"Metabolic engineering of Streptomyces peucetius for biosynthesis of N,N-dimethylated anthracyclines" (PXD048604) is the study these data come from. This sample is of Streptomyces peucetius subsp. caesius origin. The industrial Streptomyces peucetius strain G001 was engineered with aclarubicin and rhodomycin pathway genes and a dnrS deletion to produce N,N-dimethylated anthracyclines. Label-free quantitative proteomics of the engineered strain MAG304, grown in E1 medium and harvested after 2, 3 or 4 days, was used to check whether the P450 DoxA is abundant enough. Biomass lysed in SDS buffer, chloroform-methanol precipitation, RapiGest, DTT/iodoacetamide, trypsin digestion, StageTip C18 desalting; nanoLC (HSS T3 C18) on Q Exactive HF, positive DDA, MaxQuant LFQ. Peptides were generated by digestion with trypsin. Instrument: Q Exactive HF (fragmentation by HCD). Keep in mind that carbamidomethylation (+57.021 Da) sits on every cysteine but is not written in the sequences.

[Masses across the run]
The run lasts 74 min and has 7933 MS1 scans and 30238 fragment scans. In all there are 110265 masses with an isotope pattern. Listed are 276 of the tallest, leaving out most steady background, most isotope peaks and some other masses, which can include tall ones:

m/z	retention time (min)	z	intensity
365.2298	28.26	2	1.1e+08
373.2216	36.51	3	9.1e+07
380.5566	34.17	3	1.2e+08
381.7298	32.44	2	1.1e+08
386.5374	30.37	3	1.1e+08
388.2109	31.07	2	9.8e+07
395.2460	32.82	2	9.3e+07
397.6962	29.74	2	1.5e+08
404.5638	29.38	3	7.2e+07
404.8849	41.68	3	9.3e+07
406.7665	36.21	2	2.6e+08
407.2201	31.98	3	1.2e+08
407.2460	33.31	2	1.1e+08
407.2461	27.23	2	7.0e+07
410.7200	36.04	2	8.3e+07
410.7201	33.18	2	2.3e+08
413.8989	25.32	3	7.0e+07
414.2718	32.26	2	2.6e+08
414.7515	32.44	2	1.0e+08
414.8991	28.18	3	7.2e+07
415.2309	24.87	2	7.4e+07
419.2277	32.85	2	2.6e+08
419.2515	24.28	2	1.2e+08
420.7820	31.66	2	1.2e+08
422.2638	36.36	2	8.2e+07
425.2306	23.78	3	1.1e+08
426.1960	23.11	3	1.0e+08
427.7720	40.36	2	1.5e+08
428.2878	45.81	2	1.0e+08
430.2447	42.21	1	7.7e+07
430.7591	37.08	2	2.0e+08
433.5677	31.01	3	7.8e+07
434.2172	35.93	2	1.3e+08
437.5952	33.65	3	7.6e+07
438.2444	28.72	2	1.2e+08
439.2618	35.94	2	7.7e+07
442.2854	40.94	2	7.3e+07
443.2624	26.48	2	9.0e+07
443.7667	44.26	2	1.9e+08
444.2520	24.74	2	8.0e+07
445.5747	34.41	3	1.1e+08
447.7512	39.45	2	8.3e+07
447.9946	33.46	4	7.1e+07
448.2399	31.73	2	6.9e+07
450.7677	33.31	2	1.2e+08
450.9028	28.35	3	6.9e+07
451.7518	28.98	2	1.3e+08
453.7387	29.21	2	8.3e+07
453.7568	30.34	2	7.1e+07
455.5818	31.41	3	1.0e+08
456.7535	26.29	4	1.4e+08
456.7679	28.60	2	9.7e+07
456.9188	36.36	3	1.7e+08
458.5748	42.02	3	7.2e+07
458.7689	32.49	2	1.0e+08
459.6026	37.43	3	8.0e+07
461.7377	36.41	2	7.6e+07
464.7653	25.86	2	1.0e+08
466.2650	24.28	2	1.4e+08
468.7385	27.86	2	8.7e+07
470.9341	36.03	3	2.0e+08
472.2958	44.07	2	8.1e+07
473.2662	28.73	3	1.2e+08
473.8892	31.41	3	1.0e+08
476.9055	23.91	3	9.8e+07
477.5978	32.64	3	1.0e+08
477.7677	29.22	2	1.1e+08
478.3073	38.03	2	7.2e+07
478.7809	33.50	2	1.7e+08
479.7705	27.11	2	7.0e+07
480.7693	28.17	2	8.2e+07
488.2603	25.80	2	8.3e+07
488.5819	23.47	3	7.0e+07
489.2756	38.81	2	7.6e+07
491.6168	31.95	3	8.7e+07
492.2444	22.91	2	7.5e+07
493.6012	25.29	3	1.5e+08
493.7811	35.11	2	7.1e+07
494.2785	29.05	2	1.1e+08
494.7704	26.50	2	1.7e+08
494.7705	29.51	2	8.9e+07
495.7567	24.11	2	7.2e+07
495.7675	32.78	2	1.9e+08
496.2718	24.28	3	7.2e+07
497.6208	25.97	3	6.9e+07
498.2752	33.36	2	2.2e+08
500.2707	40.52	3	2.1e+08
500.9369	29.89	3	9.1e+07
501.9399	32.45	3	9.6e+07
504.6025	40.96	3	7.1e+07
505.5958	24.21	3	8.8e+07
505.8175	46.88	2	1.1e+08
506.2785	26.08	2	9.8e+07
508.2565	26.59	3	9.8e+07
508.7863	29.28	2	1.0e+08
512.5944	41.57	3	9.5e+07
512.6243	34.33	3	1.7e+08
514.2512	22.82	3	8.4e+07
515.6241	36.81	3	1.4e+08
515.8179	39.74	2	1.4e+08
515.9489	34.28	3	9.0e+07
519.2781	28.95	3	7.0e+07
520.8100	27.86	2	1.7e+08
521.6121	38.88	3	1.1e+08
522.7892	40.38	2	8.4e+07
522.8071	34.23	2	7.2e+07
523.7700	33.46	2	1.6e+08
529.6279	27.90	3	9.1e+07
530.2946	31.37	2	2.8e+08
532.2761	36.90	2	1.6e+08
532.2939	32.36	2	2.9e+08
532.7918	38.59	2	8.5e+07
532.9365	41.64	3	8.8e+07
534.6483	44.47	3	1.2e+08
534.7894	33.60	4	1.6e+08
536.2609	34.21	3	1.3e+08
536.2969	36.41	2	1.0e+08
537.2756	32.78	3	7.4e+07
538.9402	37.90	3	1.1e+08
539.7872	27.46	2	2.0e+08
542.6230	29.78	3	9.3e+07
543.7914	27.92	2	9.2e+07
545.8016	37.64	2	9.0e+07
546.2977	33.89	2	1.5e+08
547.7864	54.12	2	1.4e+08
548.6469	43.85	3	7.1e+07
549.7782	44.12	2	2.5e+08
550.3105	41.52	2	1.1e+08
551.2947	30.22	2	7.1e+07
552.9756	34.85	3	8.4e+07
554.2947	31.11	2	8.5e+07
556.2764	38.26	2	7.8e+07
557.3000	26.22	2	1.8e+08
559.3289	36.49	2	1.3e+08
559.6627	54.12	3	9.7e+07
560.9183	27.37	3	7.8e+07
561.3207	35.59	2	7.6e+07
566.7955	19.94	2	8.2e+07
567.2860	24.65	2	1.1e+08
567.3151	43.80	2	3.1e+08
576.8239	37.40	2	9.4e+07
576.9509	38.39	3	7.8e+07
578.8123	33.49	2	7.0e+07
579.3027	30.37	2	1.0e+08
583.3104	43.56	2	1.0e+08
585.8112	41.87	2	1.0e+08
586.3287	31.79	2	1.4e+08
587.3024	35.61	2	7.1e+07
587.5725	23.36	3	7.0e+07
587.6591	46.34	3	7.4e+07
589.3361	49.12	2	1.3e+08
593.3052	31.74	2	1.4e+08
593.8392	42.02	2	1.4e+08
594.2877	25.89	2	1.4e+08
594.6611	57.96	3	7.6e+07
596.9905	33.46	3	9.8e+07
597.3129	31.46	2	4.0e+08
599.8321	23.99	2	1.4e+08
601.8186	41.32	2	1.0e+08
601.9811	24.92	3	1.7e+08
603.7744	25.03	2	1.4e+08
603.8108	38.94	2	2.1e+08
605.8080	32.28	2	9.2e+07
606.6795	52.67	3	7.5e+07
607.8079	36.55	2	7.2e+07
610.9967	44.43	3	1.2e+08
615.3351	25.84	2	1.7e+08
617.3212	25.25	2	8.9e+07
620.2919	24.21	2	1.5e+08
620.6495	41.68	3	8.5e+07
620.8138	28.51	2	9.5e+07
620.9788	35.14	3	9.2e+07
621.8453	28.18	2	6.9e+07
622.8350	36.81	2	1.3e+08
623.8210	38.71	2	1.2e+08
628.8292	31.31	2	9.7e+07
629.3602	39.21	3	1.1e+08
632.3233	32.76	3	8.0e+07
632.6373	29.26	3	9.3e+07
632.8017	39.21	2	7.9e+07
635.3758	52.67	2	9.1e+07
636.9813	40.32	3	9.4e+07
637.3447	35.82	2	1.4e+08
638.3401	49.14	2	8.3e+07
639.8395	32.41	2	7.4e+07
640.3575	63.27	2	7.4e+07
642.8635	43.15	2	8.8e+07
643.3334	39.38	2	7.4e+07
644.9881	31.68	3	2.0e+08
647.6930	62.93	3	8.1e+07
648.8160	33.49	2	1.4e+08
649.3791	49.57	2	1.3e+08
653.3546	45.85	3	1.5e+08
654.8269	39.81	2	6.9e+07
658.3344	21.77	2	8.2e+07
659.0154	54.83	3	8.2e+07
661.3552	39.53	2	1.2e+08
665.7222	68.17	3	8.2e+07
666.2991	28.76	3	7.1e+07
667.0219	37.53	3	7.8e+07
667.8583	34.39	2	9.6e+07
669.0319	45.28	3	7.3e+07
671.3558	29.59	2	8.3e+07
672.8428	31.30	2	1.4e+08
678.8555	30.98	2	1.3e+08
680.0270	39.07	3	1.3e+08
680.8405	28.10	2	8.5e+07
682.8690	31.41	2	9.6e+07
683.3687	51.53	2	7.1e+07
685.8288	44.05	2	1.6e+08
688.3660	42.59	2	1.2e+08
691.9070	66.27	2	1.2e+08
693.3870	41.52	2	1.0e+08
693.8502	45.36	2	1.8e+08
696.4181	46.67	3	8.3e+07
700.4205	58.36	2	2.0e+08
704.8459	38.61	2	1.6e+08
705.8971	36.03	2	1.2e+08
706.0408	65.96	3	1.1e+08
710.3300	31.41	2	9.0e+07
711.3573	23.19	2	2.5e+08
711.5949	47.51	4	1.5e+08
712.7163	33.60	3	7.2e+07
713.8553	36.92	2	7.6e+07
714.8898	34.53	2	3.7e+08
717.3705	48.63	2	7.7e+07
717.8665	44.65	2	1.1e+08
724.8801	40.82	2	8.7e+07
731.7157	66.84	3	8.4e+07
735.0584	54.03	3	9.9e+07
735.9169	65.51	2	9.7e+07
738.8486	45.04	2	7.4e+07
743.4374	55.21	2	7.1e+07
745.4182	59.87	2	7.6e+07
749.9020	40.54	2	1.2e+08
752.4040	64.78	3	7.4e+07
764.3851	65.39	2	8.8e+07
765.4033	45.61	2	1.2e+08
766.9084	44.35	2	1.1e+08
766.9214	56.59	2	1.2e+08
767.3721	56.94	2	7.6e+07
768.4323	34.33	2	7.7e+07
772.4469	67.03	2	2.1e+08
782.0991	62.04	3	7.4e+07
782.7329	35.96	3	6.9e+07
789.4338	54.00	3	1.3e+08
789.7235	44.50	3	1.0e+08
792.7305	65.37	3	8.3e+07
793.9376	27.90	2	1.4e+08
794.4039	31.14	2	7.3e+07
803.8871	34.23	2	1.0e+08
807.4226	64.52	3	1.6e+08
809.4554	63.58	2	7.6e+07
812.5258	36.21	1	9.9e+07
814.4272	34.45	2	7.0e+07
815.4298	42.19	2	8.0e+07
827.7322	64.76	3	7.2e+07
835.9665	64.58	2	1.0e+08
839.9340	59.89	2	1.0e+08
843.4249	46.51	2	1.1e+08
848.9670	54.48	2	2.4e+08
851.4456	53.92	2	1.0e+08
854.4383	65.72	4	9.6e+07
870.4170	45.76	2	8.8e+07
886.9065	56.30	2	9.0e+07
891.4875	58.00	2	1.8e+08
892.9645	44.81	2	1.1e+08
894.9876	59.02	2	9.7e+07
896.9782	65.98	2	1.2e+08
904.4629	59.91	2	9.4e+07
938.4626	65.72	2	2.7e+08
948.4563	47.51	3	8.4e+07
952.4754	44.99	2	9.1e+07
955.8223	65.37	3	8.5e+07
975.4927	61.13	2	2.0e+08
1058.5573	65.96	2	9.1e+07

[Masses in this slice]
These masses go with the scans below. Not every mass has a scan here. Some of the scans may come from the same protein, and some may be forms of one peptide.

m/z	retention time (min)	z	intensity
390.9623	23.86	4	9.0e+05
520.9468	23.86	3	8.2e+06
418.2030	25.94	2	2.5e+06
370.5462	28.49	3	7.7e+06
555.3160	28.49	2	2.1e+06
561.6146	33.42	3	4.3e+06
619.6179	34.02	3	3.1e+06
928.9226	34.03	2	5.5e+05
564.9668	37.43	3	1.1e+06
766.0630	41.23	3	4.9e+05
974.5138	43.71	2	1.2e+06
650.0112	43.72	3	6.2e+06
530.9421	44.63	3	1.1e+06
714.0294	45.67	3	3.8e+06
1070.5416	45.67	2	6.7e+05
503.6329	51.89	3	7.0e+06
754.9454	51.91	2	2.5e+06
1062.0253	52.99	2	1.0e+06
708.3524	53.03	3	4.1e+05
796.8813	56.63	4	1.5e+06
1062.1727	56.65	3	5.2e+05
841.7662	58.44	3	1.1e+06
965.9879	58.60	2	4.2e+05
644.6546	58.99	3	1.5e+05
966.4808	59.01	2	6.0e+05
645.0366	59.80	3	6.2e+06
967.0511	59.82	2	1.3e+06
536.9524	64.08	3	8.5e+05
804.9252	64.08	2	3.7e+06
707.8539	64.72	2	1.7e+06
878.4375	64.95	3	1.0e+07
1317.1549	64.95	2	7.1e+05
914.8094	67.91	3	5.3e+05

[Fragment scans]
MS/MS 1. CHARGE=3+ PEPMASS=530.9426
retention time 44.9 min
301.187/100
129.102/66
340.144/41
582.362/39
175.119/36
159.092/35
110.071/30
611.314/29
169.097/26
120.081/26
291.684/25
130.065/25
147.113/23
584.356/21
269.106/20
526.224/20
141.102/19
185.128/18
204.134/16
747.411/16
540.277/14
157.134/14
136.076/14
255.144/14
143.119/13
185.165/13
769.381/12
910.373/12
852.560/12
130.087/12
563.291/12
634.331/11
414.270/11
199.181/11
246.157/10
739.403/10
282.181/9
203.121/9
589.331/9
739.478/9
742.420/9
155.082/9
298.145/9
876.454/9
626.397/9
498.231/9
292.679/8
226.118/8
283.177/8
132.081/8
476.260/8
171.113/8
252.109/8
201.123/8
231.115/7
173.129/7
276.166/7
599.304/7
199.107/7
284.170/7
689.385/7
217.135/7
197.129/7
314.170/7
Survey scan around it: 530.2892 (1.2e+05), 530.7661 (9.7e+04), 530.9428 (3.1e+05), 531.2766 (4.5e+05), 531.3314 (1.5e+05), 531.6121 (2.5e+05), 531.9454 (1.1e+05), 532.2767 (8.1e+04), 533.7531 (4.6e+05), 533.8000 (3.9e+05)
Potential peptides:
1) MHAWPASEVPALPGK: 99%
Peak annotations:
* 301.187 = y3
* 129.102 = y1-H2O
* 340.144 = b3
* 582.362 = y6
* 159.092 = immonium W
* 110.071 = immonium H
* 291.684 = y6 2+
* 147.113 = y1
* 269.106 = b2
* 526.224 = b4
* 204.134 = y2
* 130.087 = y1-NH3
* 414.270 = y4
* 282.181 = int PAL
* 498.231 = a4
* 283.177 = y3-H2O
* 476.260 = y10-NH3 2+

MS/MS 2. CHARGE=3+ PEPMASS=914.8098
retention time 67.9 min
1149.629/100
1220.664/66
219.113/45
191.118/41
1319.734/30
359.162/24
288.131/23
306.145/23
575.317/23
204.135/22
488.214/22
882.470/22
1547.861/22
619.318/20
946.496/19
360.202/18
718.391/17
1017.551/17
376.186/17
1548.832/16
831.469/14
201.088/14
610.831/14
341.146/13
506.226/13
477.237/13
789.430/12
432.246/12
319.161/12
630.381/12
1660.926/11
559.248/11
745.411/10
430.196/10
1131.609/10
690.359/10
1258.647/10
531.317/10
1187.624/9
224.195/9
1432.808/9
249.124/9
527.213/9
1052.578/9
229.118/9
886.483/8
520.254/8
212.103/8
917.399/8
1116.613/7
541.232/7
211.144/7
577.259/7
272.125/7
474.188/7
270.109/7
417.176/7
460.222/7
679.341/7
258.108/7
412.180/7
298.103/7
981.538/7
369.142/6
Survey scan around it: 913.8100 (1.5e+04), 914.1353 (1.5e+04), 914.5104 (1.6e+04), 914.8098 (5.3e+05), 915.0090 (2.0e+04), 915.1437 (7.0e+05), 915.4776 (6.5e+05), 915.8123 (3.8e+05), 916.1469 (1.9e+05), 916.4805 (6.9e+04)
Potential peptides:
1) FASAEADAATFIDLVAPAVHDVVLN[+0.9840]GK: 99%
Peak annotations:
* 1149.629 = y11
* 1220.664 = y12
* 219.113 = b2
* 191.118 = a2
* 1319.734 = y13
* 288.131 = b3-H2O
* 306.145 = b3
* 575.317 = y11 2+
* 204.135 = y2
* 488.214 = b5-H2O
* 882.470 = y8
* 1547.861 = y15
* 619.318 = int PAVHDV
* 1017.551 = y20-NH3 2+
* 376.186 = int FID
* 201.088 = int AE
* 610.831 = y12 2+
* 506.226 = b5
* 477.237 = int TFID
* 432.246 = y4
* 319.161 = y3
* 630.381 = y6
* 1660.926 = y16
* 559.248 = b6-H2O
* 745.411 = y7
* 1131.609 = y11-H2O
* 531.317 = y5
* 1432.808 = y14
* 249.124 = int TF
* 1052.578 = y10
* 229.118 = int ID
* 520.254 = int PAVHD
* 917.399 = b10-H2O
* 577.259 = b6
* 272.125 = int AEA
* 258.108 = int ADA
* 981.538 = y9

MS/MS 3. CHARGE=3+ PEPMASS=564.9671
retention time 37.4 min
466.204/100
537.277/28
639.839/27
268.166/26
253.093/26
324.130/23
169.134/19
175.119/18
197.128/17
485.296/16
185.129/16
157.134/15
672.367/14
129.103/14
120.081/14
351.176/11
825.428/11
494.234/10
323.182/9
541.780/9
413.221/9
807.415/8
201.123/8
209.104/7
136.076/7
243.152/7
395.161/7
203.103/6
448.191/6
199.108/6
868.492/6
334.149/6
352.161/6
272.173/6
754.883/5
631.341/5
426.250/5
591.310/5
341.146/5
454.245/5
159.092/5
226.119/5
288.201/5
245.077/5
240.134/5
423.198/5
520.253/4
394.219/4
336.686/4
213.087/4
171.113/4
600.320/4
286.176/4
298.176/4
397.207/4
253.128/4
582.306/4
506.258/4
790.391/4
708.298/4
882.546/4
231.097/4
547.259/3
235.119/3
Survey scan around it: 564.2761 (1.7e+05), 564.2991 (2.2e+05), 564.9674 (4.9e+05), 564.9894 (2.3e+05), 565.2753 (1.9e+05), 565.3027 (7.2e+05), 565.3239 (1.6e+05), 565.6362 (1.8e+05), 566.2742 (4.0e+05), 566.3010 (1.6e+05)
Potential peptides:
1) LATEPVAWPQN[+0.9840]GRPR: 99%
Peak annotations:
* 639.839 = y11 2+
* 268.166 = b3-H2O
* 175.119 = y1
* 485.296 = y4
* 185.129 = b2
* 157.134 = a2
* 825.428 = y7
* 541.780 = y9 2+
* 413.221 = y7 2+
* 243.152 = y4 2+
* 272.173 = y2
* 754.883 = y13 2+
* 591.310 = y10 2+
* 341.146 = int PQN[+0.9840]
* 454.245 = int PVAW
* 159.092 = immonium W
* 600.320 = y5
* 286.176 = b3
* 397.207 = b4-H2O
* 506.258 = y8 2+
* 790.391 = y14 2+

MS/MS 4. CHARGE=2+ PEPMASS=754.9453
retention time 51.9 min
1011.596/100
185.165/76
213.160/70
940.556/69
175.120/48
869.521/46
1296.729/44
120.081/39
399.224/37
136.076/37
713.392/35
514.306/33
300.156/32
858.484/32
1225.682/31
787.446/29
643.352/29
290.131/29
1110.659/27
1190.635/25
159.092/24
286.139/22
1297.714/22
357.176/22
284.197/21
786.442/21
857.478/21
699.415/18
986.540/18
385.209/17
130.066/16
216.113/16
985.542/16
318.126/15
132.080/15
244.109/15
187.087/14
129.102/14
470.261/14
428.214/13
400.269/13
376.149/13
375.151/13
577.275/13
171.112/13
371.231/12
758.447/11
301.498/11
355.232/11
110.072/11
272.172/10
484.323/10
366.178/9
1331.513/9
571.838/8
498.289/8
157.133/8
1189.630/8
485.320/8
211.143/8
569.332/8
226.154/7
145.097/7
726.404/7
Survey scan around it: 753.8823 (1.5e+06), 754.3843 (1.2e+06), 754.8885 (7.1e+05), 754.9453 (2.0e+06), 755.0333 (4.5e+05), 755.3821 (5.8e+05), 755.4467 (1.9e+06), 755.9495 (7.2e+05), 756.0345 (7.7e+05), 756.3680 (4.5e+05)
Potential peptides:
1) VLADVAAILENPKR: 99%
Peak annotations:
* 1011.596 = y9
* 185.165 = a2
* 213.160 = b2
* 940.556 = y8
* 175.120 = y1
* 869.521 = y7
* 1296.729 = y12
* 399.224 = b4
* 514.306 = y4
* 300.156 = int LAD
* 1225.682 = y11
* 643.352 = y5
* 1110.659 = y10
* 286.139 = int ADV
* 357.176 = int LEN
* 284.197 = b3
* 470.261 = int ILEN
* 400.269 = y3
* 171.112 = int VA
* 371.231 = a4
* 355.232 = int VAAI
* 498.289 = b5
* 569.332 = b6
* 226.154 = int PK

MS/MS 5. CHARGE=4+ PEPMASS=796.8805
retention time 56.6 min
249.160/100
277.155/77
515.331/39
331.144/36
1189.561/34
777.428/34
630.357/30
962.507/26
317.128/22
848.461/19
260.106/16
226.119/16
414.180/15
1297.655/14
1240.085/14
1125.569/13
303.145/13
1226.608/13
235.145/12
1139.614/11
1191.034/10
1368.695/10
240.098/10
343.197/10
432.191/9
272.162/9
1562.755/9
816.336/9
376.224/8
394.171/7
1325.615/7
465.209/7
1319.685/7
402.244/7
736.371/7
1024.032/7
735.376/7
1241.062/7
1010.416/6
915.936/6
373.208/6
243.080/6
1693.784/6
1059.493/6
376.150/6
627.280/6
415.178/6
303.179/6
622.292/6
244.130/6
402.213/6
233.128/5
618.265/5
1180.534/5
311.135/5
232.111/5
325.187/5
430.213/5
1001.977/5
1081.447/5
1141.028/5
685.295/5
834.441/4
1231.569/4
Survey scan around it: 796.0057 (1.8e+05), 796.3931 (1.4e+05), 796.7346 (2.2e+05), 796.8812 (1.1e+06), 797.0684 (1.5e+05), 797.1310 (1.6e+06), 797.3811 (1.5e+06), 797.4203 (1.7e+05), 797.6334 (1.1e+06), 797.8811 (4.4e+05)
Potential peptides:
1) IYVCGITPYDATHMGHAATYNAFDLVQR: 99%
Peak annotations:
* 249.160 = a2
* 277.155 = b2
* 515.331 = y4
* 331.144 = int CGI
* 1189.561 = y21 2+
* 777.428 = y6
* 630.357 = y5
* 962.507 = y8
* 317.128 = int VCG
* 848.461 = y7
* 260.106 = int VC
* 226.119 = int AAT-H2O
* 1297.655 = y11
* 1240.085 = y22 2+
* 1125.569 = y9
* 1226.608 = y10
* 1368.695 = y12
* 432.191 = int CGIT
* 272.162 = int GIT
* 1562.755 = y14
* 376.224 = b3
* 402.244 = y3
* 915.936 = y16 2+
* 1059.493 = y19 2+
* 376.150 = int PYD
* 303.179 = y2
* 244.130 = int AAT
* 1180.534 = y21-H2O 2+
* 232.111 = int VC-CO
* 430.213 = int VCGI
* 1001.977 = y18 2+
* 1141.028 = y20 2+
* 685.295 = int PYDATH
* 1231.569 = y22-NH3 2+

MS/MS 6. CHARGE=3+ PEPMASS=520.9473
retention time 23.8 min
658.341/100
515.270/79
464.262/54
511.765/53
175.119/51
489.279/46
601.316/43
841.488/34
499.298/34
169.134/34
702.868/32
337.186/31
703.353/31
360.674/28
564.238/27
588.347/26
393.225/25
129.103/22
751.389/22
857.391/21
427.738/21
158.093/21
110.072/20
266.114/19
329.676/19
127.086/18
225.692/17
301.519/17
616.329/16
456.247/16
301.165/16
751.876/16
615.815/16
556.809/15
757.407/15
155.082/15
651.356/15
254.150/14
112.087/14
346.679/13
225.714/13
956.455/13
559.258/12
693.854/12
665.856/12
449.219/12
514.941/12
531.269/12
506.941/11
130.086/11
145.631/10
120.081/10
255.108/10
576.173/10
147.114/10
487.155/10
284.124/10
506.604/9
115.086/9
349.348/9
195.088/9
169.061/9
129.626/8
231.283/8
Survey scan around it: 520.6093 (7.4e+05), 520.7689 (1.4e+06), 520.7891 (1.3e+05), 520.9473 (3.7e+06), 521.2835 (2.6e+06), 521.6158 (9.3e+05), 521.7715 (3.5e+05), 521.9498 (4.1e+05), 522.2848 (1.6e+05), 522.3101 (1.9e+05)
Potential peptides:
1) RYEDRPGVVGTVGR: 99%
Peak annotations:
* 515.270 = precursor-NH3 3+
* 175.119 = y1
* 489.279 = y5
* 841.488 = y9
* 499.298 = y10 2+
* 702.868 = y13 2+
* 360.674 = b5 2+
* 564.238 = b4
* 588.347 = y6
* 857.391 = b7-NH3
* 158.093 = y1-NH3
* 615.815 = b11 2+
* 556.809 = y11 2+
* 254.150 = int PGV
* 112.087 = immonium R-NH3
* 956.455 = b8-NH3
* 693.854 = b13 2+
* 449.219 = b3
* 514.941 = precursor-H2O 3+

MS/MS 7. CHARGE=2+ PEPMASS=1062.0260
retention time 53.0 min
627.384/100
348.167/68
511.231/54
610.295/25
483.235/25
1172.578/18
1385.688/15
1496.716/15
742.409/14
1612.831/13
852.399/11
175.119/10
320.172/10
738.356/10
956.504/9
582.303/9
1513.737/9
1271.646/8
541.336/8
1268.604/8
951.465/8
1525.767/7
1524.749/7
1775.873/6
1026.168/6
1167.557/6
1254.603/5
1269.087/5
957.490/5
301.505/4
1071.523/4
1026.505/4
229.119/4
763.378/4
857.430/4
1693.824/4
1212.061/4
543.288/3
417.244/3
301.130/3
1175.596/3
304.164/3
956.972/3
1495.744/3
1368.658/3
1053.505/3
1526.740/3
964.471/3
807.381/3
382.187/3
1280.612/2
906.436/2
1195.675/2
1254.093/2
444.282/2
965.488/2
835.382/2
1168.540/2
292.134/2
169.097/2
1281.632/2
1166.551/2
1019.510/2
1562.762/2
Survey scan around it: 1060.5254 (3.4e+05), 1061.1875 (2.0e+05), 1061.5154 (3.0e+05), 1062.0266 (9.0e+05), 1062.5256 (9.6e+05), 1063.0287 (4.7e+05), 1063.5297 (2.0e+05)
Potential peptides:
1) [-17.0265]-QVHYVQNVTDVDDPLLER: 99%
Peak annotations:
* 627.384 = y5
* 348.167 = b3
* 511.231 = b4
* 610.295 = b5
* 483.235 = a4
* 1172.578 = y10
* 1385.688 = y12
* 1496.716 = y13-NH3
* 742.409 = y6
* 1612.831 = y14
* 852.399 = b7
* 175.119 = y1
* 320.172 = a3
* 738.356 = b6
* 956.504 = y8
* 582.303 = a5
* 1513.737 = y13
* 1271.646 = y11
* 951.465 = b8
* 1775.873 = y15
* 1167.557 = b10
* 1254.603 = y11-NH3
* 1071.523 = y9
* 857.430 = y7
* 417.244 = y3
* 301.130 = int HY
* 304.164 = y2
* 956.972 = y16 2+
* 1495.744 = y13-H2O
* 1368.658 = y12-NH3
* 1053.505 = precursor-NH3 2+
* 835.382 = b7-NH3

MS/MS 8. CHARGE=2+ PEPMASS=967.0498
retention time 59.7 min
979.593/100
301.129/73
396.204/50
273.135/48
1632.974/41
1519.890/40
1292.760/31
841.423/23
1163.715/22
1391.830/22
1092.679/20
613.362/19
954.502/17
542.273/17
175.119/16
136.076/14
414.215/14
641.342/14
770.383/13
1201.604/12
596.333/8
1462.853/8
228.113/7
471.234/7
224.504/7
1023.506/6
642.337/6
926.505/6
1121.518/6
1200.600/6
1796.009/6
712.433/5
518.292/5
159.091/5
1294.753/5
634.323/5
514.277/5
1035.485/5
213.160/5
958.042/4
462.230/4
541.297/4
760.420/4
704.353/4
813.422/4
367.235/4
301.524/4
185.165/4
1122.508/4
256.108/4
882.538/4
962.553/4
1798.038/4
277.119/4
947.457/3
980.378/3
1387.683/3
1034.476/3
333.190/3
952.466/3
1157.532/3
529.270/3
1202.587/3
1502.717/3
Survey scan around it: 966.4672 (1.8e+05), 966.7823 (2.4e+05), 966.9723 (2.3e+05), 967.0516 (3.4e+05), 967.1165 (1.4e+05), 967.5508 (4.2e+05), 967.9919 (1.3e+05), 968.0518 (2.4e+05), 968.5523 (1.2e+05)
Potential peptides:
1) HYIGAVEAIPGIVPLVER: 99%
Peak annotations:
* 979.593 = y9
* 301.129 = b2
* 396.204 = b3-H2O
* 273.135 = a2
* 1632.974 = y16
* 1519.890 = y15
* 1292.760 = y12
* 841.423 = b8
* 1163.715 = y11
* 1391.830 = y13
* 1092.679 = y10
* 613.362 = y5
* 954.502 = b9
* 542.273 = b5
* 175.119 = y1
* 136.076 = immonium Y
* 414.215 = b3
* 641.342 = b6
* 770.383 = b7
* 596.333 = y5-NH3
* 1462.853 = y14
* 471.234 = b4
* 926.505 = a9
* 1796.009 = y17
* 712.433 = y6
* 514.277 = a5
* 213.160 = int IV
* 958.042 = precursor-H2O 2+
* 813.422 = a8
* 367.235 = int PGIV
* 185.165 = int IV-CO
* 882.538 = y8
* 962.553 = y9-NH3

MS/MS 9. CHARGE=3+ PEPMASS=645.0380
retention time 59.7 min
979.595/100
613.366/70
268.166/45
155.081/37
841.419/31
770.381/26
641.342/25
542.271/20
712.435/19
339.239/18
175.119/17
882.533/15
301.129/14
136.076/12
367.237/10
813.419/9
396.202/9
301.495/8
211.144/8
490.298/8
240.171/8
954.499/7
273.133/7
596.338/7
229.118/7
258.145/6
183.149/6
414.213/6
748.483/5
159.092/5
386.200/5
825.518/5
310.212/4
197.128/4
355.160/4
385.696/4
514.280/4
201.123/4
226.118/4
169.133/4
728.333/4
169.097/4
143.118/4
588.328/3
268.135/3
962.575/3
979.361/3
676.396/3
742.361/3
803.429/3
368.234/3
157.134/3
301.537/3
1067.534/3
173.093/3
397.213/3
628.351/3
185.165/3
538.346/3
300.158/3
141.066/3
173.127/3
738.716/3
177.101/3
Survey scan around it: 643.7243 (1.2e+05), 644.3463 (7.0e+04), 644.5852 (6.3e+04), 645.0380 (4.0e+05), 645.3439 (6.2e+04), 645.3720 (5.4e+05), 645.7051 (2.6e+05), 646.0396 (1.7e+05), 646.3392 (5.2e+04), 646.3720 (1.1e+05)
The same neutral mass as scan 8, in a different charge state and at about the same time. Recurring here: scan 8's b7, b8, b9, y1, y5, y6, y8 and y9.
Potential peptides:
1) HYIGAVEAIPGIVPLVER: 99%
Peak annotations:
* 979.595 = y9
* 613.366 = y5
* 268.166 = int IPG
* 155.081 = int PG
* 841.419 = b8
* 770.381 = b7
* 641.342 = b6
* 542.271 = b5
* 712.435 = y6
* 175.119 = y1
* 882.533 = y8
* 301.129 = b2
* 136.076 = immonium Y
* 813.419 = a8
* 396.202 = b3-H2O
* 211.144 = int IP
* 490.298 = y9 2+
* 954.499 = b9
* 273.133 = a2
* 596.338 = y5-NH3
* 229.118 = int VE
* 183.149 = int IP-CO
* 414.213 = b3
* 386.200 = y3-NH3
* 825.518 = y7
* 310.212 = int IVP
* 197.128 = int VP
* 385.696 = b7 2+
* 514.280 = a5
* 201.123 = int VE-CO
* 169.133 = int VP-CO
* 962.575 = y9-NH3

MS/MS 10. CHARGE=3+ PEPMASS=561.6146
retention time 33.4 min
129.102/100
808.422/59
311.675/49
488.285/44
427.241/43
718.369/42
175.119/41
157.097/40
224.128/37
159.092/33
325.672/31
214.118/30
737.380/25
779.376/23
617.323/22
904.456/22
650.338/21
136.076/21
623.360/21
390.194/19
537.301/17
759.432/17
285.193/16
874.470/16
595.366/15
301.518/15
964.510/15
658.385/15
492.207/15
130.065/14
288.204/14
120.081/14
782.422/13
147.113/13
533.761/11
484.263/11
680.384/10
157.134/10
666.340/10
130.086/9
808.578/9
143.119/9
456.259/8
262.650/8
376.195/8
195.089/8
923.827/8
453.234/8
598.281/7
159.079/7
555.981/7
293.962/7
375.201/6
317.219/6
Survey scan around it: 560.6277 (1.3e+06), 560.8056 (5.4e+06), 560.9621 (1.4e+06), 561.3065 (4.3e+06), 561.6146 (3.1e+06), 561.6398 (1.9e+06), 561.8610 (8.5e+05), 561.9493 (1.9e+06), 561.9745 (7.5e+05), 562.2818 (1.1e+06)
Potential peptides: none found

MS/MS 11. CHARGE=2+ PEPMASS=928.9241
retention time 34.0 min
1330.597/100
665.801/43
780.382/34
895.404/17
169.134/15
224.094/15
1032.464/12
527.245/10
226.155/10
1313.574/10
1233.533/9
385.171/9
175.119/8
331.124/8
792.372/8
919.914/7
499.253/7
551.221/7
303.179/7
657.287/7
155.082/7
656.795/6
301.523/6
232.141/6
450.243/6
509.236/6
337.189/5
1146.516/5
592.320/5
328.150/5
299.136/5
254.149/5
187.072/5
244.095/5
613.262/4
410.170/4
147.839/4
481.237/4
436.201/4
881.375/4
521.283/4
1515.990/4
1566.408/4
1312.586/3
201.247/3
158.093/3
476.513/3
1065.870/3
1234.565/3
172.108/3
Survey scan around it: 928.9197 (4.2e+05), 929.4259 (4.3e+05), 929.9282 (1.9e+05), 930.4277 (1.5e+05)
Potential peptides:
1) SGEGPVPSNHDGMAAFAGR: 99%
Peak annotations:
* 1330.597 = y13
* 665.801 = y13 2+
* 780.382 = y8
* 895.404 = y9
* 1032.464 = y10
* 527.245 = b6
* 1313.574 = y13-NH3
* 1233.533 = y12
* 175.119 = y1
* 331.124 = b4
* 792.372 = y16 2+
* 919.914 = precursor-H2O 2+
* 499.253 = a6
* 551.221 = int PSNHD
* 303.179 = y3
* 657.287 = y13-NH3 2+
* 155.082 = int GP
* 656.795 = y13-H2O 2+
* 232.141 = y2
* 450.243 = y4
* 509.236 = b6-H2O
* 1146.516 = y11
* 592.320 = y6
* 299.136 = int PSN
* 254.149 = int GPV
* 187.072 = int GE
* 244.095 = int GEG
* 410.170 = b5-H2O
* 521.283 = y5
* 1312.586 = y13-H2O
* 158.093 = y1-NH3

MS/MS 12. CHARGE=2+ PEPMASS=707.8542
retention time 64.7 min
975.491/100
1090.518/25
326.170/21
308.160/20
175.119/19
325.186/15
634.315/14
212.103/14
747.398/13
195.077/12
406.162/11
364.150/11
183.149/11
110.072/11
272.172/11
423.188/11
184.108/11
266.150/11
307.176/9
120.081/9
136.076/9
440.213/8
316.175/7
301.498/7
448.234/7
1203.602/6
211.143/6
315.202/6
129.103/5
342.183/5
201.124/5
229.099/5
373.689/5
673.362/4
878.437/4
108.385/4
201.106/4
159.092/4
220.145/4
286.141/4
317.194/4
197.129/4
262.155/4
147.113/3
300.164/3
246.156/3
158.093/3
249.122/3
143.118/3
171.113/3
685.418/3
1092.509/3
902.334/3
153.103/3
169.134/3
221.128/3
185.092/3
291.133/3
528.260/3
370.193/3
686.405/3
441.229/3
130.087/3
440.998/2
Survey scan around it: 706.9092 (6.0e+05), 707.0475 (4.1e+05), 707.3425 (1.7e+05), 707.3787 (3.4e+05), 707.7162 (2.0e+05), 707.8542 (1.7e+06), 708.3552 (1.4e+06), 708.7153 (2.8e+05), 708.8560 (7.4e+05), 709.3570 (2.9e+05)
Potential peptides:
1) NPLDPMLWMAAR: 99%
Peak annotations:
* 975.491 = y8
* 1090.518 = y9
* 326.170 = int PLD
* 308.160 = b3-NH3
* 175.119 = y1
* 325.186 = b3
* 634.315 = y5
* 212.103 = b2
* 747.398 = y6
* 195.077 = b2-NH3
* 183.149 = int PL-CO
* 423.188 = b4-NH3
* 184.108 = a2
* 307.176 = b3-H2O
* 440.213 = b4
* 448.234 = y4
* 1203.602 = y10
* 211.143 = int PL
* 342.183 = int PML
* 229.099 = int PM
* 878.437 = y7
* 201.106 = int PM-CO
* 159.092 = immonium W
* 317.194 = y3
* 300.164 = y3-NH3
* 246.156 = y2
* 158.093 = y1-NH3

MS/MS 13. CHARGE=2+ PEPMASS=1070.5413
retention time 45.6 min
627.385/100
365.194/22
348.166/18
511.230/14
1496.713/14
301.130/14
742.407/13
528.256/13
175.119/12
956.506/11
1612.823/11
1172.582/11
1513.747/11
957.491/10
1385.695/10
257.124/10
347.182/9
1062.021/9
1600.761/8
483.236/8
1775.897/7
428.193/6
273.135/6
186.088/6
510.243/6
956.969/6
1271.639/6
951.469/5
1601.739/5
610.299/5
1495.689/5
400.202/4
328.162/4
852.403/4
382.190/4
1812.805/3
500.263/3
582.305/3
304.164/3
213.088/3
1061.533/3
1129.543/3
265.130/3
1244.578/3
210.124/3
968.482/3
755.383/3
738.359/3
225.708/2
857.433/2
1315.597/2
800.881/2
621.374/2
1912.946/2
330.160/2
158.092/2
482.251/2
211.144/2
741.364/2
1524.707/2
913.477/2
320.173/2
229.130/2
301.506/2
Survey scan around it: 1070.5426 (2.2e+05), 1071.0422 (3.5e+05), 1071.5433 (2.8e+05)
Against scan 7, this peptide measures about 17.03 Da heavier. The peaks in common include that scan's y8, y10, y11, y12, y13, y14, y15 and y16 2+. Moved by the same mass: that scan's b3 to 365.194, b4 to 528.256, b6 to 755.383, b8 to 968.482.
Potential peptides:
1) QVHYVQNVTDVDDPLLER: 99%
Peak annotations:
* 627.385 = y5
* 365.194 = b3
* 348.166 = b3-NH3
* 511.230 = b4-NH3
* 1496.713 = y13-NH3
* 301.130 = int HY
* 742.407 = y6
* 528.256 = b4
* 175.119 = y1
* 956.506 = y8
* 1612.823 = y14
* 1172.582 = y10
* 1513.747 = y13
* 1385.695 = y12
* 347.182 = b3-H2O
* 1062.021 = precursor-NH3 2+
* 1775.897 = y15
* 273.135 = int HY-CO
* 510.243 = b4-H2O
* 956.969 = y16 2+
* 1271.639 = y11
* 951.469 = b8-NH3
* 610.299 = b5-NH3
* 1495.689 = b13-H2O
* 852.403 = b7-NH3
* 500.263 = a4
* 304.164 = y2
* 213.088 = int DP
* 1061.533 = precursor-H2O 2+
* 210.124 = b2-H2O
* 968.482 = b8
* 755.383 = b6
* 738.359 = b6-NH3
* 857.433 = y7
* 1912.946 = y16
* 158.092 = y1-NH3
* 211.144 = int PL

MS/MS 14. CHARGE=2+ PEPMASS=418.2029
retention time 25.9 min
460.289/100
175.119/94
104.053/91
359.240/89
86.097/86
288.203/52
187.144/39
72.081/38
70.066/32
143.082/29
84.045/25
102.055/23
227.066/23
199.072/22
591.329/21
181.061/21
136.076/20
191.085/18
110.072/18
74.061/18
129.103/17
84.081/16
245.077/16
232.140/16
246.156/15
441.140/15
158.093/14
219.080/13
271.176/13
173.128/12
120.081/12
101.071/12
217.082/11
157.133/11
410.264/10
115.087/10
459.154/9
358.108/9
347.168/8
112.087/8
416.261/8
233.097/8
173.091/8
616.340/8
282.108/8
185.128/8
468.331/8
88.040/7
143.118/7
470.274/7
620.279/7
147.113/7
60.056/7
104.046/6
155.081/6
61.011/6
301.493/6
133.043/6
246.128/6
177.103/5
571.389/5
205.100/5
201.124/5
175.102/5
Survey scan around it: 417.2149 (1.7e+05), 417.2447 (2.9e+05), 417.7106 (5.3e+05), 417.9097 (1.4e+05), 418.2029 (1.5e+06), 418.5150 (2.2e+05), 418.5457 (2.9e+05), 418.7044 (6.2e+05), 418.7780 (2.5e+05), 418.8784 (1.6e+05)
Potential peptides:
1) EDMTALR: 99%
Peak annotations:
* 460.289 = y4
* 175.119 = y1
* 104.053 = immonium M
* 359.240 = y3
* 86.097 = immonium L/I
* 288.203 = y2
* 84.045 = immonium E-H2O
* 102.055 = a1
* 227.066 = b2-H2O
* 591.329 = y5
* 74.061 = immonium T
* 245.077 = b2
* 158.093 = y1-NH3
* 271.176 = y2-NH3
* 217.082 = a2
* 157.133 = int AL-CO
* 459.154 = b4-H2O
* 358.108 = b3-H2O
* 112.087 = immonium R-NH3
* 233.097 = int MT
* 173.091 = int TA
* 185.128 = int AL
* 88.040 = immonium D
* 155.081 = int TA-H2O
* 205.100 = int MT-CO

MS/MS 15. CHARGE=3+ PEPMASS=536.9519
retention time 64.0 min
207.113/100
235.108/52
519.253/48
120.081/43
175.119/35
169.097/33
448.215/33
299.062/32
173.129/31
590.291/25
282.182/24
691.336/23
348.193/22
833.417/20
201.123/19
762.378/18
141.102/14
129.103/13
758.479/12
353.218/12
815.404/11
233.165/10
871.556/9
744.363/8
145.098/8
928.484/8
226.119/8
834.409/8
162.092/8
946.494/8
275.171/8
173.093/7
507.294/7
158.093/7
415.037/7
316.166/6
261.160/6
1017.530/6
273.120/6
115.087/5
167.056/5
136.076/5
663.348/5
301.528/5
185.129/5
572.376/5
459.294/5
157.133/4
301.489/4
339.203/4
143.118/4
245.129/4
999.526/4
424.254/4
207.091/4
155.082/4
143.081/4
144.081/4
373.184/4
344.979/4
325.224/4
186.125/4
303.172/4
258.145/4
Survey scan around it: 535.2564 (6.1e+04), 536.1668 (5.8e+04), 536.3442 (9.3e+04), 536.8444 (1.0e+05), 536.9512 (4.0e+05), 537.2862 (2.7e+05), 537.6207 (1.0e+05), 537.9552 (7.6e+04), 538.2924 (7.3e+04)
Potential peptides:
1) SFLFPALAATAAGTDR: 99%
Peak annotations:
* 207.113 = a2
* 235.108 = b2
* 519.253 = y5
* 120.081 = immonium F
* 175.119 = y1
* 169.097 = int PA
* 448.215 = y4
* 590.291 = y6
* 282.182 = int PAL
* 691.336 = y7
* 348.193 = b3
* 833.417 = y9
* 762.378 = y8
* 141.102 = int PA-CO
* 353.218 = int PALA
* 815.404 = y9-H2O
* 233.165 = int FL-CO
* 744.363 = y8-H2O
* 145.098 = int AT-CO
* 928.484 = y10-H2O
* 946.494 = y10
* 173.093 = int AT
* 158.093 = y1-NH3
* 316.166 = int FPA
* 261.160 = int FL
* 1017.530 = y11
* 273.120 = y2-NH3
* 115.087 = int AA-CO
* 663.348 = b6
* 185.129 = int AL
* 157.133 = int AL-CO
* 245.129 = int FP
* 999.526 = y11-H2O
* 424.254 = int PALAA
* 155.082 = int AT-H2O
* 143.081 = int AA
* 373.184 = y3-H2O
Likely interfering peptide: SLLSVLALGAK, 2+, precursor 536.34. Ions: b2 201.123, y3 275.171, y5 459.294, y6 572.376, y8 758.479, y9 871.556

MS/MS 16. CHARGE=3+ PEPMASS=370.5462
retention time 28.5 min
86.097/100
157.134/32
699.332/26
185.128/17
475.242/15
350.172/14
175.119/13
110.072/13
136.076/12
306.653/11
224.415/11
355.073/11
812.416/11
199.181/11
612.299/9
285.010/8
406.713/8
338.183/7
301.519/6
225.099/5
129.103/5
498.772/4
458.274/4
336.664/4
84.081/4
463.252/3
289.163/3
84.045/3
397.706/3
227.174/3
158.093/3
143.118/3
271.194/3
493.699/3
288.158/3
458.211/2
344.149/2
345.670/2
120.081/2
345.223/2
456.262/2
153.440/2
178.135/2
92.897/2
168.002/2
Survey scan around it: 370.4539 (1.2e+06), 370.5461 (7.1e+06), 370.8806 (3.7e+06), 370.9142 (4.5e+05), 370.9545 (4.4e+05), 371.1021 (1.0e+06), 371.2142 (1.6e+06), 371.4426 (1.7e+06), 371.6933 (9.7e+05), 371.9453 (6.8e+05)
Potential peptides:
1) LALLSHHYR: 99%
Peak annotations:
* 86.097 = immonium L/I
* 157.134 = a2
* 699.332 = y5
* 185.128 = b2
* 475.242 = y3
* 350.172 = y5 2+
* 175.119 = y1
* 110.072 = immonium H
* 136.076 = immonium Y
* 306.653 = y4 2+
* 812.416 = y6
* 199.181 = int LL-CO
* 612.299 = y4
* 406.713 = y6 2+
* 338.183 = y2
* 225.099 = int SH
* 498.772 = y8 2+
* 463.252 = y7 2+
* 397.706 = y6-H2O 2+
* 227.174 = int LL
* 158.093 = y1-NH3
* 458.211 = y3-NH3

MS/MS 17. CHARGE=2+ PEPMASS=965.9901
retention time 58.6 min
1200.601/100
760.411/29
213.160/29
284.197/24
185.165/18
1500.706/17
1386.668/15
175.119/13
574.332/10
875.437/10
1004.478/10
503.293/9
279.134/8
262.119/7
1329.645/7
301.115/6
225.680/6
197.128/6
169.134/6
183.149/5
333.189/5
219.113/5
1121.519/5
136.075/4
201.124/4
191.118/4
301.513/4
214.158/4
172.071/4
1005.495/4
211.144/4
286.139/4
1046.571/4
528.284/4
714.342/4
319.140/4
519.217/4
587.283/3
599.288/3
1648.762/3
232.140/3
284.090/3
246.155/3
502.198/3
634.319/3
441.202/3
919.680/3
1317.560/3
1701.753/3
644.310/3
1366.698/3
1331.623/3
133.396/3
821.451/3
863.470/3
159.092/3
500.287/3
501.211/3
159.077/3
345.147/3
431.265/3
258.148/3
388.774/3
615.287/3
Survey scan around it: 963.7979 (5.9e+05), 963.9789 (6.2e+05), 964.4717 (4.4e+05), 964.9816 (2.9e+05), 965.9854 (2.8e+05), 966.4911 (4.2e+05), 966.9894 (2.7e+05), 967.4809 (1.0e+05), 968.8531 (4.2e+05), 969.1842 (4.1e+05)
Potential peptides:
1) IVAFNGEPVEDWAGLSAR: 99%
Peak annotations:
* 1200.601 = y11
* 760.411 = y7
* 213.160 = b2
* 284.197 = b3
* 185.165 = a2
* 1500.706 = y14
* 1386.668 = y13
* 175.119 = y1
* 574.332 = y6
* 875.437 = y8
* 1004.478 = y9
* 503.293 = y5
* 262.119 = int FN
* 1329.645 = y12
* 301.115 = int NGE
* 197.128 = int PV
* 169.134 = int PV-CO
* 333.189 = y3
* 219.113 = int AF
* 201.124 = int LS
* 191.118 = int AF-CO
* 172.071 = int NG
* 528.284 = b5-NH3
* 714.342 = b7-NH3
* 319.140 = int FNG
* 246.155 = y2
* 441.202 = int PVED
* 159.092 = immonium W
* 159.077 = int SA
* 431.265 = b4

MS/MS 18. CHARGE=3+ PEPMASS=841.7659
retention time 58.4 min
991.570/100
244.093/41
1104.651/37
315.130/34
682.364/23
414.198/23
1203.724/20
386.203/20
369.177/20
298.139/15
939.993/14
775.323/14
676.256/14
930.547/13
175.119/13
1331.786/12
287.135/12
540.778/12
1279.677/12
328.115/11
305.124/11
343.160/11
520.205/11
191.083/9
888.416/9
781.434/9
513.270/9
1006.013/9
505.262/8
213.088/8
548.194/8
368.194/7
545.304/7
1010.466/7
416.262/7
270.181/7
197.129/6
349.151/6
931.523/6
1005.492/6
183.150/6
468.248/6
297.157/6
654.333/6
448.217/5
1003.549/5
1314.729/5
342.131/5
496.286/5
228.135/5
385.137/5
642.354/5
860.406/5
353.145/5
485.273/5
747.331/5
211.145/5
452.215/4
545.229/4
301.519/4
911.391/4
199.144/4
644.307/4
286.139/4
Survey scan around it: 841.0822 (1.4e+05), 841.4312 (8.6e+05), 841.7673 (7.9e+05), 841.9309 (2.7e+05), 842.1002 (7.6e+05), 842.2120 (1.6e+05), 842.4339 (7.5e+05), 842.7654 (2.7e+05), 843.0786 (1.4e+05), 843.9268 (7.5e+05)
Potential peptides:
1) AGDAVVMPDDGYQVLPLVHEQLR picked at isotope +1: 99%
Peak annotations:
* 991.570 = y8
* 244.093 = b3
* 1104.651 = y9
* 315.130 = b4
* 682.364 = y5
* 414.198 = b5
* 1203.724 = y10
* 386.203 = a5
* 939.993 = y16 2+
* 676.256 = int PDDGYQ
* 175.119 = y1
* 1331.786 = y11
* 287.135 = a4
* 328.115 = int PDD
* 343.160 = int GDAV
* 781.434 = y6
* 513.270 = b6
* 213.088 = int PD
* 545.304 = y4
* 416.262 = y3
* 270.181 = int AVV
* 349.151 = int GYQ
* 183.150 = int LP-CO
* 448.217 = int GYQV
* 496.286 = y8 2+
* 228.135 = int QV
* 385.137 = int PDDG
* 485.273 = a6
* 211.145 = int LP
* 199.144 = int VV
* 644.307 = b7
* 286.139 = int DAV

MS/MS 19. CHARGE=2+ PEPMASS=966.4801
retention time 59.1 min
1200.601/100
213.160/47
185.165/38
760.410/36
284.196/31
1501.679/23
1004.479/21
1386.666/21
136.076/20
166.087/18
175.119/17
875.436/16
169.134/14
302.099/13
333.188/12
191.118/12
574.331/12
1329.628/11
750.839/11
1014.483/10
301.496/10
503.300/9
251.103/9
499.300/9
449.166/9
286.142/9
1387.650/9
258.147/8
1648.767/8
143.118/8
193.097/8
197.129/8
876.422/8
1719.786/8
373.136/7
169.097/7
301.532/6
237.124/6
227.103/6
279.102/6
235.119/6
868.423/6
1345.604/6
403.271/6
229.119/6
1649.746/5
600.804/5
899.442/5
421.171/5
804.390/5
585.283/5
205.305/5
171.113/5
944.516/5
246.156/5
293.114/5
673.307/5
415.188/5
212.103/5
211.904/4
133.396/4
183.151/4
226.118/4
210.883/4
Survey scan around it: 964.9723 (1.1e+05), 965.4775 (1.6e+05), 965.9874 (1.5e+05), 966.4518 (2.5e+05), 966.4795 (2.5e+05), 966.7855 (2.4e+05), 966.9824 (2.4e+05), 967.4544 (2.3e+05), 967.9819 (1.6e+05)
Against scan 17, the neutral mass is about 0.98 Da heavier. The peaks in common include that scan's y2, y3, y6, y7, y8, y9, y11 and y13. Shifted by that mass: that scan's y14 to 1501.679.
Potential peptides:
1) IVAFN[+0.9840]GEPVEDWAGLSAR: 99%
Peak annotations:
* 1200.601 = y11
* 213.160 = b2
* 185.165 = a2
* 760.410 = y7
* 284.196 = b3
* 1501.679 = y14
* 1004.479 = y9
* 1386.666 = y13
* 175.119 = y1
* 875.436 = y8
* 169.134 = int PV-CO
* 302.099 = int N[+0.9840]GE
* 333.188 = y3
* 574.331 = y6
* 449.166 = int FN[+0.9840]GE
* 258.147 = int GLS
* 1648.767 = y15
* 143.118 = int VA-CO
* 197.129 = int PV
* 1719.786 = y16
* 227.103 = int EP
* 229.119 = int VE
* 600.804 = y11 2+
* 171.113 = int VA
* 246.156 = y2

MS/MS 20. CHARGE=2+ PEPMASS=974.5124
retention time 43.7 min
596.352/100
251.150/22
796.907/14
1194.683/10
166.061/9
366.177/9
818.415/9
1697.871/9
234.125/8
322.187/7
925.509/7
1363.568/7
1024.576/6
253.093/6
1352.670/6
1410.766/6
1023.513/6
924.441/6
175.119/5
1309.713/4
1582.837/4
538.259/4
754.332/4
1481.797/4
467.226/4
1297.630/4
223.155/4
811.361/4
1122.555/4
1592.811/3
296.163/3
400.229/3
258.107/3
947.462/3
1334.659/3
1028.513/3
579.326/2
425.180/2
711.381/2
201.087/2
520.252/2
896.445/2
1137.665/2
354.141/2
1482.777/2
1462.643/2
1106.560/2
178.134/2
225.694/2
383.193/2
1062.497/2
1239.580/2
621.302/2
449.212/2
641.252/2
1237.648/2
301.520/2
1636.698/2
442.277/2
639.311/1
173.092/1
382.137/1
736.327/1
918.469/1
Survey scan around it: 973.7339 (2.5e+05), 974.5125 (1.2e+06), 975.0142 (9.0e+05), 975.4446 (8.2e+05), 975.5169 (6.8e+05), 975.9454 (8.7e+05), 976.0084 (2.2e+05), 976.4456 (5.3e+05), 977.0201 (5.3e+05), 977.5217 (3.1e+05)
Potential peptides:
1) IHDTATDGLVTLDPGPVAR: 99%
Peak annotations:
* 596.352 = y6
* 251.150 = b2
* 1194.683 = y12
* 366.177 = b3
* 1697.871 = y17
* 925.509 = y9
* 1024.576 = y10
* 253.093 = int HD
* 1352.670 = b13
* 1410.766 = y14
* 1023.513 = b10
* 924.441 = b9
* 175.119 = y1
* 1309.713 = y13
* 1582.837 = y16
* 538.259 = b5
* 754.332 = b7
* 1481.797 = y15
* 467.226 = b4
* 223.155 = a2
* 811.361 = b8
* 1334.659 = b13-H2O
* 579.326 = y6-NH3
* 425.180 = int HDTA
* 711.381 = y7
* 520.252 = b5-H2O
* 896.445 = a9
* 1137.665 = y11
* 354.141 = int HDT
* 383.193 = int LDPG
* 621.302 = b6-H2O
* 449.212 = b4-H2O
* 1237.648 = b12
* 442.277 = y4
* 639.311 = b6
* 173.092 = int TA
* 736.327 = b7-H2O
Likely interfering peptide: ADAVPPTPTAPFATPDQPR, 2+, precursor 974.99. Ions: b3 258.107, y3 400.229, y9 1028.513, y15 1592.811

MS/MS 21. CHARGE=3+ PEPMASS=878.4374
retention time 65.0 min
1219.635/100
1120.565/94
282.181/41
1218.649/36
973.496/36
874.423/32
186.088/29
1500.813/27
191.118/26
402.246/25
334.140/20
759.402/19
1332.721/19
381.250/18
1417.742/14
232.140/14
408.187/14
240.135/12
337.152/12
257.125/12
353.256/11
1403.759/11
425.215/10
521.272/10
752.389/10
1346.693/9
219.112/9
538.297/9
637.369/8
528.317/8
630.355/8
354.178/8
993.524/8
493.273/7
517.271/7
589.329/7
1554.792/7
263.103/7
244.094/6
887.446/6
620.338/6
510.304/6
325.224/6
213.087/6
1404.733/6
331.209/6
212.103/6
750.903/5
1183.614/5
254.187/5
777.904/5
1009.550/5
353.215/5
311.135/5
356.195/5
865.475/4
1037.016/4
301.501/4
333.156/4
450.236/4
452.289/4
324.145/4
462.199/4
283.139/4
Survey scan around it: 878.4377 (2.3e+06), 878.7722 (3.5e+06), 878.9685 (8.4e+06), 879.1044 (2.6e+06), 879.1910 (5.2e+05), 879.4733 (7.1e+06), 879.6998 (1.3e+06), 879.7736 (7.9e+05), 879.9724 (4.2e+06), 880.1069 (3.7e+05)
Potential peptides:
1) AFDAGVANFWHAQPQQLYAELTR: 99%
Peak annotations:
* 1218.649 = y10
* 191.118 = a2
* 334.140 = b3
* 1417.742 = y12
* 752.389 = y6
* 1346.693 = y11
* 219.112 = b2
* 993.524 = y8
* 589.329 = y5
* 1554.792 = y13
* 777.904 = y13 2+
* 865.475 = y7
* 1037.016 = y17 2+
* 462.199 = b5

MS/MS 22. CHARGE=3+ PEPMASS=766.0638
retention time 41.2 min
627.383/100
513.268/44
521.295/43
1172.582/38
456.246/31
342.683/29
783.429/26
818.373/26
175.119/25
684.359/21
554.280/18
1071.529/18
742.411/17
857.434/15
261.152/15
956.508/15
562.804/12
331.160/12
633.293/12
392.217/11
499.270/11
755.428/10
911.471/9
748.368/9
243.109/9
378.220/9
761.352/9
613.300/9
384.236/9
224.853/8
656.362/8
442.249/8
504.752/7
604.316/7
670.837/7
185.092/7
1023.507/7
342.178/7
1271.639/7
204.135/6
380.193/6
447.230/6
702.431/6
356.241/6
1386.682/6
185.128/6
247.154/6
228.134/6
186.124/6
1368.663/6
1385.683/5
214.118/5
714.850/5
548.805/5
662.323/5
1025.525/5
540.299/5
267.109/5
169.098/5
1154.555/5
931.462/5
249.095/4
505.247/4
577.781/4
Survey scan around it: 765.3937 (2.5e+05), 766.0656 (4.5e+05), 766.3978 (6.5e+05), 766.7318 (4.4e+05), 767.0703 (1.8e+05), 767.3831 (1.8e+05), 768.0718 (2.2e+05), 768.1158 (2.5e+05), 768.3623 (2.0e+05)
Compared with scan 13, this peptide measures about 156.10 Da heavier. The peaks in common include scan 13's y1, y5, y6, y7, y8, y10, y11 and y12. Moved by the same mass: scan 13's b3 to 521.295 (b4 here), b4 to 684.359 (b5 here).
Potential peptides:
1) RQVHYVQNVTDVDDPLLER: 99%
Peak annotations:
* 627.383 = y5
* 513.268 = b8 2+
* 521.295 = b4
* 1172.582 = y10
* 456.246 = b7 2+
* 342.683 = b5 2+
* 783.429 = b6
* 175.119 = y1
* 684.359 = b5
* 1071.529 = y9
* 742.411 = y6
* 857.434 = y7
* 261.152 = b4 2+
* 956.508 = y8
* 562.804 = b9 2+
* 392.217 = b6 2+
* 499.270 = int VHYV
* 755.428 = a6
* 748.368 = y13-H2O 2+
* 243.109 = int QN
* 384.236 = b3
* 656.362 = a5
* 504.752 = b8-NH3 2+
* 604.316 = b10-H2O 2+
* 670.837 = b11 2+
* 342.178 = int VQN
* 1271.639 = y11
* 356.241 = a3
* 1386.682 = y12 isotope
* 228.134 = int QV
* 186.124 = int NV-CO
* 1368.663 = y12-NH3
* 1385.683 = y12
* 214.118 = int NV
* 662.323 = b11-NH3 2+
* 1025.525 = b8
* 931.462 = b16-H2O 2+

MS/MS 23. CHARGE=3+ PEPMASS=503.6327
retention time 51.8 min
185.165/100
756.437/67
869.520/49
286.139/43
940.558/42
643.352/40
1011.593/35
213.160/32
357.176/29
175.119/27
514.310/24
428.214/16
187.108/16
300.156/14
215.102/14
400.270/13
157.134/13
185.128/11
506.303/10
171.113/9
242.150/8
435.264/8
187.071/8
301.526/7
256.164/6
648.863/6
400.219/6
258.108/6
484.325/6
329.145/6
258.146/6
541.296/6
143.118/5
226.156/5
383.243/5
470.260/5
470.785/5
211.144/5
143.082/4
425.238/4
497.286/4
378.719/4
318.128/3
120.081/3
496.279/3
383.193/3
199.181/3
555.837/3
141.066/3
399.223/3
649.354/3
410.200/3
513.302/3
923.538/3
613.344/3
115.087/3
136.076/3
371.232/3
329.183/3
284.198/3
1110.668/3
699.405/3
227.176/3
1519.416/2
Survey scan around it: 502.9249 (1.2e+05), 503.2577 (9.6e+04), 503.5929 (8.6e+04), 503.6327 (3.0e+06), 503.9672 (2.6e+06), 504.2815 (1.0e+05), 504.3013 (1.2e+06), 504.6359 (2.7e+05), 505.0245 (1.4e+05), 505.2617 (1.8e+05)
Same neutral mass as scan 4, at another charge and at about the same time. Shared peaks include scan 4's y1, y3, y4, y5, y7, y8, y9 and y10.
Potential peptides:
1) VLADVAAILENPKR: 99%
Peak annotations:
* 185.165 = a2
* 756.437 = y6
* 869.520 = y7
* 286.139 = int ADV
* 940.558 = y8
* 643.352 = y5
* 1011.593 = y9
* 213.160 = b2
* 357.176 = int LEN
* 175.119 = y1
* 514.310 = y4
* 187.108 = int DV-CO
* 300.156 = int LAD
* 215.102 = int DV
* 400.270 = y3
* 157.134 = int LA-CO
* 185.128 = int LA
* 506.303 = y9 2+
* 171.113 = int VA
* 242.150 = int VAA
* 435.264 = y7 2+
* 187.071 = int AD
* 256.164 = int AAI
* 648.863 = y12 2+
* 143.118 = int VA-CO
* 226.156 = int PK
* 383.243 = y3-NH3
* 470.260 = int ILEN
* 470.785 = y8 2+
* 143.082 = int AA
* 497.286 = y4-NH3
* 378.719 = y6 2+
* 199.181 = int IL-CO
* 555.837 = y10 2+
* 399.223 = b4
* 923.538 = y8-NH3
* 613.344 = y11 2+
* 115.087 = int AA-CO
* 371.232 = a4
* 284.198 = b3
* 1110.668 = y10
* 227.176 = int IL

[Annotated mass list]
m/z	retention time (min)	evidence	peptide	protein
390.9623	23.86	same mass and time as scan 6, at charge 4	RYEDRPGVVGTVGR	-
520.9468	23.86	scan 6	RYEDRPGVVGTVGR	-
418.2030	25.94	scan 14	EDMTALR	mshC
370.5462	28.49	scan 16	LALLSHHYR	mshC
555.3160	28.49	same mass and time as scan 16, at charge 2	LALLSHHYR	mshC
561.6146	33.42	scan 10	not assigned	-
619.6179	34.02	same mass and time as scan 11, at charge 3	SGEGPVPSNHDGMAAFAGR	-
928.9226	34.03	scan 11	SGEGPVPSNHDGMAAFAGR	-
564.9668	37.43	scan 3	LATEPVAWPQN[+0.9840]GRPR	Polyketide synthase (C4TAR0)
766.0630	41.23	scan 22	RQVHYVQNVTDVDDPLLER	mshC
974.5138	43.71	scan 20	IHDTATDGLVTLDPGPVAR	mshC
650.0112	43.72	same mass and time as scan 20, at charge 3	IHDTATDGLVTLDPGPVAR	mshC
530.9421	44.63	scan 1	MHAWPASEVPALPGK	mshC
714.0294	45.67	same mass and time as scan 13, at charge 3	QVHYVQNVTDVDDPLLER	mshC
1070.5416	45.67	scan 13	QVHYVQNVTDVDDPLLER	mshC
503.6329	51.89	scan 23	VLADVAAILENPKR	-
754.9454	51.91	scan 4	VLADVAAILENPKR	-
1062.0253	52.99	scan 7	[-17.0265]-QVHYVQNVTDVDDPLLER	mshC
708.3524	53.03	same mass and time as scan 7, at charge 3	[-17.0265]-QVHYVQNVTDVDDPLLER	mshC
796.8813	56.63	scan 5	IYVCGITPYDATHMGHAATYNAFDLVQR	mshC
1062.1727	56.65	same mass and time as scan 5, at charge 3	IYVCGITPYDATHMGHAATYNAFDLVQR	mshC
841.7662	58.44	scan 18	AGDAVVMPDDGYQVLPLVHEQLR picked at isotope +1	-
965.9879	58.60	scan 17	IVAFNGEPVEDWAGLSAR	-
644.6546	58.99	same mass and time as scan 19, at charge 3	IVAFN[+0.9840]GEPVEDWAGLSAR	-
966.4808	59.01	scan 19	IVAFN[+0.9840]GEPVEDWAGLSAR	-
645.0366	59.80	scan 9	HYIGAVEAIPGIVPLVER	mshC
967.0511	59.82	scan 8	HYIGAVEAIPGIVPLVER	mshC
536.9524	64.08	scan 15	SFLFPALAATAAGTDR	-
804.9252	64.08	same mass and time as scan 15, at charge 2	SFLFPALAATAAGTDR	-
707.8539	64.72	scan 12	NPLDPMLWMAAR	mshC
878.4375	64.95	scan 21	AFDAGVANFWHAQPQQLYAELTR	-
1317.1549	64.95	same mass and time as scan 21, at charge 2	AFDAGVANFWHAQPQQLYAELTR	-
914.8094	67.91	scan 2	FASAEADAATFIDLVAPAVHDVVLN[+0.9840]GK	-

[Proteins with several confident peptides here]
- Scans 1, 5, 7, 8, 9, 12, 13, 14, 16, 20 and 22: 9 peptides of L-cysteine:1D-myo-inositol 2-amino-2-deoxy-alpha-D-glucopyranoside ligase (mshC, A0ABY6I669). These scans cover residues 1-15, 21-67, 74-92, 113-119, 125-142, 195-206 and 312-320 of its 409 residues.